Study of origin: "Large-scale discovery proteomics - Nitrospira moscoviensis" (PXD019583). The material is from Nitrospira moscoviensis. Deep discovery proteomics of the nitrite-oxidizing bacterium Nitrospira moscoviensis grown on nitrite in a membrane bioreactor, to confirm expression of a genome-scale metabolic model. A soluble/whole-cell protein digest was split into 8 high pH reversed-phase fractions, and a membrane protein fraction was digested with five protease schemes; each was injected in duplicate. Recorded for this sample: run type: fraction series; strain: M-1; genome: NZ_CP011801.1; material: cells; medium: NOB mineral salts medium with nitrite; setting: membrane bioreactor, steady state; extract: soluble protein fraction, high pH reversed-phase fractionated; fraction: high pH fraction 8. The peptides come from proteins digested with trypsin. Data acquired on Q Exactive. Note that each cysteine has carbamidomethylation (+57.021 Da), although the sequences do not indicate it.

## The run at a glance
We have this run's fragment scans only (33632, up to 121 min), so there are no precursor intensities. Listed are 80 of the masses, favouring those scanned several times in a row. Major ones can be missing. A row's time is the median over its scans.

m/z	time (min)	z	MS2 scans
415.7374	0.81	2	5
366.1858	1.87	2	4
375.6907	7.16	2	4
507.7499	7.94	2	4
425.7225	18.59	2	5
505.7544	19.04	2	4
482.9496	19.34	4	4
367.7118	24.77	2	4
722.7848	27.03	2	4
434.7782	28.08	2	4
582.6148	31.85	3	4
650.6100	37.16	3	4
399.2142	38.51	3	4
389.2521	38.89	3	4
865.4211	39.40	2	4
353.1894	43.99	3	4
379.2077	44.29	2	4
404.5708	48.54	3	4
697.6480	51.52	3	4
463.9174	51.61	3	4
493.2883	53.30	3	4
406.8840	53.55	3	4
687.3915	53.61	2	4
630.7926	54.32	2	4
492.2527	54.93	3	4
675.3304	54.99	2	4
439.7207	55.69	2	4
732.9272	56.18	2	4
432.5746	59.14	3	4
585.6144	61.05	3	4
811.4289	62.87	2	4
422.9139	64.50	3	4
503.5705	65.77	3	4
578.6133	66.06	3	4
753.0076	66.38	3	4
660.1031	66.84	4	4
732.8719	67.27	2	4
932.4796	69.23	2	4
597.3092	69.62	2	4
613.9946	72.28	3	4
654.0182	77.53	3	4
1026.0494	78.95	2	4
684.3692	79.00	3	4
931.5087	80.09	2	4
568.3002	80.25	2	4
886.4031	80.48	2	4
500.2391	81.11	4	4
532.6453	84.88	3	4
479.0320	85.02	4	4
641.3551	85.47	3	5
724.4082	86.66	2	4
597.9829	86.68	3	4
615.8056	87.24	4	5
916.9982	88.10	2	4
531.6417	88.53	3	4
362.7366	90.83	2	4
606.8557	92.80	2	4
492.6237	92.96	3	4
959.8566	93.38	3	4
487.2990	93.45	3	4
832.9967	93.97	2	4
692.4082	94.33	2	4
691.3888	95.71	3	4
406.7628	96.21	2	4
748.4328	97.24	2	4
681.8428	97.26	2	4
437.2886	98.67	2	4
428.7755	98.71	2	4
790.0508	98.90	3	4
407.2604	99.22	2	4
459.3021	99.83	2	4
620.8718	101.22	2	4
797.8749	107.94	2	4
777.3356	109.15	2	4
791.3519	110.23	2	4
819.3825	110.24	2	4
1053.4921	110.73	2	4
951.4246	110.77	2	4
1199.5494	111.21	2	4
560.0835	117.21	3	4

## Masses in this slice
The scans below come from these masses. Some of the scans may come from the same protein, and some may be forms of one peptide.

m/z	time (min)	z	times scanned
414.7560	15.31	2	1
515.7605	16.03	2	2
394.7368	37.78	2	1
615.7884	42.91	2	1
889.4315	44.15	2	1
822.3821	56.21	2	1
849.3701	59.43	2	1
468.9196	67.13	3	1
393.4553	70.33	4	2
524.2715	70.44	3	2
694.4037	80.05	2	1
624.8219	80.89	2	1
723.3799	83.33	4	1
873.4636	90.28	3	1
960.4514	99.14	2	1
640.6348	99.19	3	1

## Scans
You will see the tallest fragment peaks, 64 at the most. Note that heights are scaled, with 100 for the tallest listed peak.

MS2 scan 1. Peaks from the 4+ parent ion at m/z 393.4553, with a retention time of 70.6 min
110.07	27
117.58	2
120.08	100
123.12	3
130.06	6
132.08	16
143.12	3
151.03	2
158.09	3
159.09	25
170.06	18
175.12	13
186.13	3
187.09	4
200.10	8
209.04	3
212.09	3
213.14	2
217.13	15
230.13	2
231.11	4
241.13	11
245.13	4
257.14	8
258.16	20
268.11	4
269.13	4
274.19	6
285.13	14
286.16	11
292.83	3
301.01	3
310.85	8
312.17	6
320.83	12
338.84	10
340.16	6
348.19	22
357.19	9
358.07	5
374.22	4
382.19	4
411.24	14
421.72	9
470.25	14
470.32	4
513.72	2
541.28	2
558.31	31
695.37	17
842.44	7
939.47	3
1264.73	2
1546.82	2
Peak identities: 120.08 -> imm. F | 558.31 -> y4 | 110.07 -> imm. H | 159.09 -> imm. W | 348.19 -> y5++ | 258.16 -> a2 | 695.37 -> y5 | 217.13 -> int. FP-CO | 470.25 -> y7++ | 411.24 -> y3 | 285.13 -> int. FH | 175.12 -> y1 | 286.16 -> b2 | 357.19 -> b3 | 421.72 -> y6++ | 257.14 -> int. FH-CO | 200.10 -> int. AQ | 842.44 -> y6 | 274.19 -> y2 | 382.19 -> int. PFH | 245.13 -> int. FP
Ranking:
- WVAQFPFHFHVR	secure

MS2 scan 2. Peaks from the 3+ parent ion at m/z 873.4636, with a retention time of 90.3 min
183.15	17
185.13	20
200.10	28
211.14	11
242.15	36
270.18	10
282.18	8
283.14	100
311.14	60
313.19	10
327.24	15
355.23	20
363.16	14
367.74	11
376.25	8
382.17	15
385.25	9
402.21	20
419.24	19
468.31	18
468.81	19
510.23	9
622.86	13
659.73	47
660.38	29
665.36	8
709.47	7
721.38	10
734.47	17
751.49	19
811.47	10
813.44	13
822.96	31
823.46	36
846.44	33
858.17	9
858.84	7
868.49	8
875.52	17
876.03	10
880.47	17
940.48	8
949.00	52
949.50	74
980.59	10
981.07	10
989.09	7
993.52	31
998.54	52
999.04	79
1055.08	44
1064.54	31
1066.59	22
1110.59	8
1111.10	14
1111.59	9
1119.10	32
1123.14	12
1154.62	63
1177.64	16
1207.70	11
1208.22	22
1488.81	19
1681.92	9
Peak identities: 283.14 -> a2 | 999.04 -> y17++ isotope | 949.50 -> y16++ isotope | 1154.62 -> y20++ | 311.14 -> b2 | 998.54 -> y17++ | 949.00 -> y16++ | 1055.08 -> y18++ | 242.15 -> int. QL | 823.46 -> y14++ isotope | 846.44 -> y7 | 1119.10 -> y19++ | 993.52 -> y8 | 822.96 -> y14++ | 1064.54 -> y9 | 660.38 -> y5 | 200.10 -> int. AQ | 402.21 -> y3-NH3 | 185.13 -> int. LA | 419.24 -> y3 | 1488.81 -> y13 | 183.15 -> int. LP-CO | 880.47 -> y15++ | 1177.64 -> y10 | 382.17 -> b3 | 1111.10 -> y19-NH3++ isotope | 363.16 -> int. YAQ | 813.44 -> b14++ | 211.14 -> int. LP | 313.19 -> int. AQL | 721.38 -> b12++ | 510.23 -> b4 | 1110.59 -> y19-NH3++ | 940.48 -> y16-NH3++
Ranking:
- FYAQLVHDRPTILAFGEQLPFR	secure

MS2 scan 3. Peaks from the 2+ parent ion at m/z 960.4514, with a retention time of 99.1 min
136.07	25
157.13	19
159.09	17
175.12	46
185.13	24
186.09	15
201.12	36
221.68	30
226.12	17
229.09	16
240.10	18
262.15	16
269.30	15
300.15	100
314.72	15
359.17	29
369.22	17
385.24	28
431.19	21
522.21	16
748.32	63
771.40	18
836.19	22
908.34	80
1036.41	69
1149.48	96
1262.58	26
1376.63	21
Peak identities: 300.15 -> b3 | 1149.48 -> y9 | 908.34 -> y7 | 1036.41 -> y8 | 748.32 -> y6 | 175.12 -> y1 | 1262.58 -> y10 | 185.13 -> b2 | 1376.63 -> y11 | 157.13 -> a2 | 771.40 -> b7 | 186.09 -> int. QG
Ranking:
- AIDLMNLLQCPMCQGR	secure

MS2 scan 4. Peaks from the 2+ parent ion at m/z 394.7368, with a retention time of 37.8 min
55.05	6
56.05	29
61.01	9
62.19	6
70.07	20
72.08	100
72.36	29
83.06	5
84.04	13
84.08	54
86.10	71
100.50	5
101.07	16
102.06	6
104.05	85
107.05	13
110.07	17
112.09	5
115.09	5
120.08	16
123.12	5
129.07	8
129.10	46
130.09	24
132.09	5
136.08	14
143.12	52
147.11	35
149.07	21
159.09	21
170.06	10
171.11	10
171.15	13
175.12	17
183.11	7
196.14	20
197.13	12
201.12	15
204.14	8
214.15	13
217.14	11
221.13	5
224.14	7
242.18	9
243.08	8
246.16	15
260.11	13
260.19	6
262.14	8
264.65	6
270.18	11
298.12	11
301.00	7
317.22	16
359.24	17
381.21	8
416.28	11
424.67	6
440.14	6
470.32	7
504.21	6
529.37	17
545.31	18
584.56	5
Peak identities: 72.08 -> imm. V | 104.05 -> imm. M | 86.10 -> imm. L/I | 84.08 -> imm. K-NH3 | 129.10 -> y1-H2O | 147.11 -> y1 | 130.09 -> y1-NH3 | 529.37 -> y5 | 101.07 -> imm. Q | 317.22 -> y3 | 84.04 -> imm. Q-NH3 | 260.11 -> b2 | 270.18 -> int. LVG | 416.28 -> y4 | 242.18 -> y2-H2O | 243.08 -> b2-NH3 | 260.19 -> y2
Ranking:
- MQLVGLK	secure

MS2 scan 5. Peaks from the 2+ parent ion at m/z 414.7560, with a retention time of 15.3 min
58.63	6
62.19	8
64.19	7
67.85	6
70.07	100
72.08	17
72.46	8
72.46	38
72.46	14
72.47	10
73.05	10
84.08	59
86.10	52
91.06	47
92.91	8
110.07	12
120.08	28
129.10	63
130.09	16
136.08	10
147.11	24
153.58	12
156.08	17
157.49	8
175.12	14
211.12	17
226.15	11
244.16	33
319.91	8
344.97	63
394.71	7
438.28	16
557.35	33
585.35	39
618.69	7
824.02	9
Peak identities: 70.07 -> imm. P | 129.10 -> y1-H2O | 84.08 -> imm. K-NH3 | 86.10 -> imm. L/I | 585.35 -> b5 | 244.16 -> y2 | 557.35 -> a5 | 120.08 -> imm. F | 147.11 -> y1 | 211.12 -> b2-NH3 | 438.28 -> b4 | 130.09 -> y1-NH3 | 226.15 -> y2-H2O
Ranking:
- ARPIFPK	probable

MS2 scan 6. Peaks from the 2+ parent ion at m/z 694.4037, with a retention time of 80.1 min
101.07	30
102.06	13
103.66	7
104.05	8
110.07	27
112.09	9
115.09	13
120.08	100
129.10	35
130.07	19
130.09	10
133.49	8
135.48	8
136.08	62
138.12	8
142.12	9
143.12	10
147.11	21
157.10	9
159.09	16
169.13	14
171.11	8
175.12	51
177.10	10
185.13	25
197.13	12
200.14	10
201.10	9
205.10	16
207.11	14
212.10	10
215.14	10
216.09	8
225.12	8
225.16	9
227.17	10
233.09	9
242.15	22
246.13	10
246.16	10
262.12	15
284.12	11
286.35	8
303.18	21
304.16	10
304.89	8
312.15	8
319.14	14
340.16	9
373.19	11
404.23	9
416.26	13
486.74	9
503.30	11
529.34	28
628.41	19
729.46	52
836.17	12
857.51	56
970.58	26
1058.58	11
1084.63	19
Peak identities: 120.08 -> imm. F | 857.51 -> y7 | 729.46 -> y6 | 175.12 -> y1 | 129.10 -> a2 | 101.07 -> imm. Q | 529.34 -> y4 | 303.18 -> y2 | 628.41 -> y5 | 319.14 -> int. GFN | 416.26 -> y3 | 304.16 -> b3 | 112.09 -> imm. R-NH3 | 157.10 -> b2
Ranking:
- VGFNLQTVLIQR	secure

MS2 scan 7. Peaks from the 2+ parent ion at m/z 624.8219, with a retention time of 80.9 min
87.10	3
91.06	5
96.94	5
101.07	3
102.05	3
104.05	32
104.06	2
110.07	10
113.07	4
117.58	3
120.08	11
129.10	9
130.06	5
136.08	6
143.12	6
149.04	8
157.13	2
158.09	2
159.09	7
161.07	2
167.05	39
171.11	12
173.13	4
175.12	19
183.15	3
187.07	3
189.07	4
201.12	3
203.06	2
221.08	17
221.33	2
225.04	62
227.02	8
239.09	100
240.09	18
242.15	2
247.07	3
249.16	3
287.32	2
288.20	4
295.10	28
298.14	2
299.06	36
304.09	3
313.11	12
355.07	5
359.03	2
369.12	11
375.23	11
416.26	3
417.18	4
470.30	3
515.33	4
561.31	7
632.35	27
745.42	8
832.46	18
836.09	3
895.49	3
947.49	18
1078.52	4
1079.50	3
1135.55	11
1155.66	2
Peak identities: 104.05 -> imm. M | 632.35 -> y5 | 175.12 -> y1 | 832.46 -> y7 | 947.49 -> y8 | 171.11 -> b2 | 1135.55 -> y10 | 375.23 -> y3 | 745.42 -> y6 | 561.31 -> y4 | 159.09 -> imm. W | 143.12 -> a2 | 1078.52 -> y9 | 288.20 -> y2 | 417.18 -> b4 | 304.09 -> int. GMD | 158.09 -> y1-NH3
Ranking:
- LGMDSIAWSLR	secure

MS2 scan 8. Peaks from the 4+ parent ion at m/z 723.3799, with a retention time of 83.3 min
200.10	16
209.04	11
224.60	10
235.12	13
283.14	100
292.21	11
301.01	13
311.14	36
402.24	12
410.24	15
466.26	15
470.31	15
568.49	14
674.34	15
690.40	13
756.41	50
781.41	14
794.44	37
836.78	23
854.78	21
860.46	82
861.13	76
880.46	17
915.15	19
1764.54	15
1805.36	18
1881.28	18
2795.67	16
Peak identities: 283.14 -> a2 | 860.46 -> y22+++ | 756.41 -> y19+++ | 311.14 -> b2 | 836.78 -> y21+++ | 880.46 -> y15++ | 200.10 -> int. AQ | 466.26 -> y7++ | 402.24 -> y6++
Ranking:
- FYAQLVHDRPTILAFGEQLPFRDR at M+1	favoured

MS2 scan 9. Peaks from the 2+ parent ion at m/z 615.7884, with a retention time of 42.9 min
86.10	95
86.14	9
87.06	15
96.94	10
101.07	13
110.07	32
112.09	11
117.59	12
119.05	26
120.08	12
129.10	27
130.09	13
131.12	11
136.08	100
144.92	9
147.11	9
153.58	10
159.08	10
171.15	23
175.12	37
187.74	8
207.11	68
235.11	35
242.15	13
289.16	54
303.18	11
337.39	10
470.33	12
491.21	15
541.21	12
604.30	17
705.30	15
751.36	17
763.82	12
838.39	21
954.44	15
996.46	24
Peak identities: 136.08 -> imm. Y | 86.10 -> imm. L/I | 207.11 -> a2 | 289.16 -> y2 | 175.12 -> y1 | 235.11 -> b2 | 996.46 -> y9 | 838.39 -> y7 | 751.36 -> y6 | 604.30 -> y5 | 87.06 -> imm. N | 491.21 -> y4 | 120.08 -> imm. F | 112.09 -> imm. R-NH3 | 159.08 -> int. AS
Ranking:
- YASASFLSDNR	secure

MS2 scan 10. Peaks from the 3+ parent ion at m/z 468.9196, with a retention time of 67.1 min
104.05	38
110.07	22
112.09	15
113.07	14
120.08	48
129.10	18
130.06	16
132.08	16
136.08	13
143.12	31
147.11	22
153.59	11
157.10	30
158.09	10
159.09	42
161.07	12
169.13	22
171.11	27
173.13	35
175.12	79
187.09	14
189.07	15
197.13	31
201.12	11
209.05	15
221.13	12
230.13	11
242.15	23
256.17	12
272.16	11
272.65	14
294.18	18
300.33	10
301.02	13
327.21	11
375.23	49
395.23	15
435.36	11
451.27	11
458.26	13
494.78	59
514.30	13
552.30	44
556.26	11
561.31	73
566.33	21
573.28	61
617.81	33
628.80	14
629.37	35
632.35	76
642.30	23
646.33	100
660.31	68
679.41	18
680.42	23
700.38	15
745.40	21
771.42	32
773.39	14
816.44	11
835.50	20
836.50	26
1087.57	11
Against scan 7, this peptide measures about 156.11 Da heavier. Recurring here: that scan's y1, y3, y4 and y5. Moved by the same mass: scan 7's b2 to 327.21 (b3 here), b4 to 573.28 (b5 here).
Peak identities: 175.12 -> y1 | 632.35 -> y5 | 561.31 -> y4 | 660.31 -> b6 | 573.28 -> b5 | 375.23 -> y3 | 159.09 -> imm. W | 104.05 -> imm. M | 642.30 -> b6-H2O | 745.40 -> a7 | 112.09 -> imm. R-NH3 | 272.65 -> y4-NH3++ | 773.39 -> b7 | 458.26 -> b4 | 272.16 -> int. SIA | 327.21 -> b3 | 158.09 -> y1-NH3
Ranking:
- RLGMDSIAWSLR	probable

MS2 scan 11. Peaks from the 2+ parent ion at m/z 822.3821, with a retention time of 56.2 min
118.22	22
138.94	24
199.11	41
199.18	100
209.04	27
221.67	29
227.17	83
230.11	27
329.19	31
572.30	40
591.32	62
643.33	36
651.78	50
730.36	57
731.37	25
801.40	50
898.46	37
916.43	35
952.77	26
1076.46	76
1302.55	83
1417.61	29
Peak identities: 199.18 -> a2 | 227.17 -> b2 | 1302.55 -> y11 | 1076.46 -> y9 | 730.36 -> y6 | 651.78 -> y11++ | 801.40 -> y7 | 643.33 -> y5 | 916.43 -> y8 | 329.19 -> y3
Ranking:
- ILNPECDASWQGPR at M+1	secure

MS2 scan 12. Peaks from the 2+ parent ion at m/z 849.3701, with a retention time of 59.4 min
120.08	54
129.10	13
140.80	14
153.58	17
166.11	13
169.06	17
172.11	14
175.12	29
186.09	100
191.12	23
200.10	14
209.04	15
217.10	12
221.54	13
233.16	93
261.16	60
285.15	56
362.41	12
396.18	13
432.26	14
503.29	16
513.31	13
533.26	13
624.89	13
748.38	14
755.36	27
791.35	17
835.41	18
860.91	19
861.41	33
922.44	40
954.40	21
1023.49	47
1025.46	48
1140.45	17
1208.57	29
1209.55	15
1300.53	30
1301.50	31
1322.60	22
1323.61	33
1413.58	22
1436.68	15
Peak identities: 186.09 -> b2 | 285.15 -> b3 | 1025.46 -> y8 | 1300.53 -> y10 | 175.12 -> y1 | 1413.58 -> y11 | 954.40 -> y7 | 169.06 -> b2-NH3 | 791.35 -> y6 | 1140.45 -> y9 | 533.26 -> y4
Ranking:
- ANVLCDAYEETQER	secure

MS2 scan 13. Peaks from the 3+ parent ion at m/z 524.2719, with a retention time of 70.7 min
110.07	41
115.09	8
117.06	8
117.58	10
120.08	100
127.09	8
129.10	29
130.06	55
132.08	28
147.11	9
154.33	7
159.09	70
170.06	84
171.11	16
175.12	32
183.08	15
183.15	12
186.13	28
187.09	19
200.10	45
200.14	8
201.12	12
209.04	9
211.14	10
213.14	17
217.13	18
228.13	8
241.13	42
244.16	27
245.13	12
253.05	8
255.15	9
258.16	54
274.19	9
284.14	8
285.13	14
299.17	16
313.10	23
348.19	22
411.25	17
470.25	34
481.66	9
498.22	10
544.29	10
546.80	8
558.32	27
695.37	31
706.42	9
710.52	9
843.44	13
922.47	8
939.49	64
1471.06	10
The same neutral mass as scan 1, at another charge and at about the same time. The peaks in common include scan 1's y1, y2, y3, y4, y5, y5++ and y7++.
Peak identities: 120.08 -> imm. F | 159.09 -> imm. W | 939.49 -> y7 | 258.16 -> a2 | 200.10 -> int. AQ | 110.07 -> imm. H | 470.25 -> y7++ | 175.12 -> y1 | 695.37 -> y5 | 558.32 -> y4 | 348.19 -> y5++ | 217.13 -> int. FP-CO | 411.25 -> y3 | 299.17 -> int. VAQ | 171.11 -> int. VA | 285.13 -> int. FH | 245.13 -> int. FP | 274.19 -> y2 | 922.47 -> y7-NH3
Ranking:
- WVAQFPFHFHVR	secure

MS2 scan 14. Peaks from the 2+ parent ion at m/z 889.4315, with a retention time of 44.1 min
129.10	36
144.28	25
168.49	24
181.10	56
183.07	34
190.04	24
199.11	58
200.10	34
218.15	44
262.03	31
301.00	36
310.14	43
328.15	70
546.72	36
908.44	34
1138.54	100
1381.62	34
Peak identities: 1138.54 -> y11 | 328.15 -> int. PTE | 218.15 -> y2 | 310.14 -> int. PTE-H2O | 129.10 -> y1-H2O | 183.07 -> b2-NH3 | 200.10 -> b2 | 908.44 -> y9
Ranking:
- AQPTEITENSSSMAIAK	probable

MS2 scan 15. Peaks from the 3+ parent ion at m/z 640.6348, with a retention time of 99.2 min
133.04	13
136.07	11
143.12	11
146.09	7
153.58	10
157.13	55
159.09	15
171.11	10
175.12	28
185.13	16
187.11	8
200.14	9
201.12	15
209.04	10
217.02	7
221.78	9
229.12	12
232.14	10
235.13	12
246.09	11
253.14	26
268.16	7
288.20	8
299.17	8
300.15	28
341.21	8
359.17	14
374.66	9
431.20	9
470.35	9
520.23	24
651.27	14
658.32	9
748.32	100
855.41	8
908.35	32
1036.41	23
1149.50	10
Same neutral mass as scan 3, in a different charge state and at about the same time. The peaks in common include that scan's b2, b3, y1, y6, y7, y8 and y9.
Peak identities: 748.32 -> y6 | 157.13 -> a2 | 908.35 -> y7 | 175.12 -> y1 | 300.15 -> b3 | 520.23 -> y4 | 1036.41 -> y8 | 185.13 -> b2 | 201.12 -> int. ID-CO | 651.27 -> y5 | 359.17 -> int. LMN | 133.04 -> imm. C(cam) | 229.12 -> int. ID | 246.09 -> int. MN | 232.14 -> y2 | 1149.50 -> y9 | 658.32 -> b6 | 374.66 -> y6++
Ranking:
- AIDLMNLLQCPMCQGR	secure

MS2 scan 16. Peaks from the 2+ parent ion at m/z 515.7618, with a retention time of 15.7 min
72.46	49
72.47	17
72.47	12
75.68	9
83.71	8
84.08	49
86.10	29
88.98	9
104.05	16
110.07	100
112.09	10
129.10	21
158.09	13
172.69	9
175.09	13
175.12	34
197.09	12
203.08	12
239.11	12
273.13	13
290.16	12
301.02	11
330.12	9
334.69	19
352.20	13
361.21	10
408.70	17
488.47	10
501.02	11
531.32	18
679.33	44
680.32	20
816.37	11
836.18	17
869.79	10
Peak identities: 110.07 -> imm. H | 679.33 -> y5 | 175.12 -> y1 | 86.10 -> imm. L/I | 408.70 -> y6++ | 158.09 -> y1-NH3 | 352.20 -> b3 | 112.09 -> imm. R-NH3
Ranking:
- LTHYGFHR	uncertain

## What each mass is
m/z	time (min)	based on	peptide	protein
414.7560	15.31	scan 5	ARPIFPK	Methyltransferase type 11 domain-containing protein (A0A0K2GH13)
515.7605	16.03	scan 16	LTHYGFHR (only a guess)	Methyltransferase type 11 domain-containing protein (A0A0K2GH13), if the peptide is right
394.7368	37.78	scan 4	MQLVGLK	Type II toxin-antitoxin system HigB family toxin (A0A0K2GJB9)
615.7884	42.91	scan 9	YASASFLSDNR	Type II toxin-antitoxin system HigB family toxin (A0A0K2GJB9)
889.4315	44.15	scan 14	AQPTEITENSSSMAIAK	Methyltransferase type 11 domain-containing protein (A0A0K2GH13)
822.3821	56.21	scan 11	ILNPECDASWQGPR at M+1	Methyltransferase type 11 domain-containing protein (A0A0K2GH13)
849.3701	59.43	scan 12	ANVLCDAYEETQER	Methyltransferase type 11 domain-containing protein (A0A0K2GH13)
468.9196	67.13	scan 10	RLGMDSIAWSLR	Methyltransferase type 11 domain-containing protein (A0A0K2GH13)
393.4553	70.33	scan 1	WVAQFPFHFHVR	Methyltransferase type 11 domain-containing protein (A0A0K2GH13)
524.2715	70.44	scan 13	WVAQFPFHFHVR	Methyltransferase type 11 domain-containing protein (A0A0K2GH13)
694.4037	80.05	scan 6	VGFNLQTVLIQR	Type II toxin-antitoxin system HigB family toxin (A0A0K2GJB9)
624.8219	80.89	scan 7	LGMDSIAWSLR	Methyltransferase type 11 domain-containing protein (A0A0K2GH13)
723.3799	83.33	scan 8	FYAQLVHDRPTILAFGEQLPFRDR at M+1 (uncertain)	Methyltransferase type 11 domain-containing protein (A0A0K2GH13), if the peptide is right
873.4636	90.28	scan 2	FYAQLVHDRPTILAFGEQLPFR	Methyltransferase type 11 domain-containing protein (A0A0K2GH13)
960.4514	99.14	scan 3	AIDLMNLLQCPMCQGR	Methyltransferase type 11 domain-containing protein (A0A0K2GH13)
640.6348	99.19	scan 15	AIDLMNLLQCPMCQGR	Methyltransferase type 11 domain-containing protein (A0A0K2GH13)

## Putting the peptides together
- Scans 1, 2, 3, 5, 7, 10, 11, 12, 13, 14 and 15: 9 peptides of Methyltransferase type 11 domain-containing protein (NITMOv2_3505, A0A0K2GH13). These scans cover residues 6-17, 42-77, 161-179, 193-223 and 242-257 of its 291 residues. Scans 8 and 16 may belong here too.
- Scans 4, 6 and 9: 3 peptides of Type II toxin-antitoxin system HigB family toxin (NITMOv2_4356, A0A0K2GJB9). These scans cover residues 1-7, 45-55 and 71-82 of its 94 residues.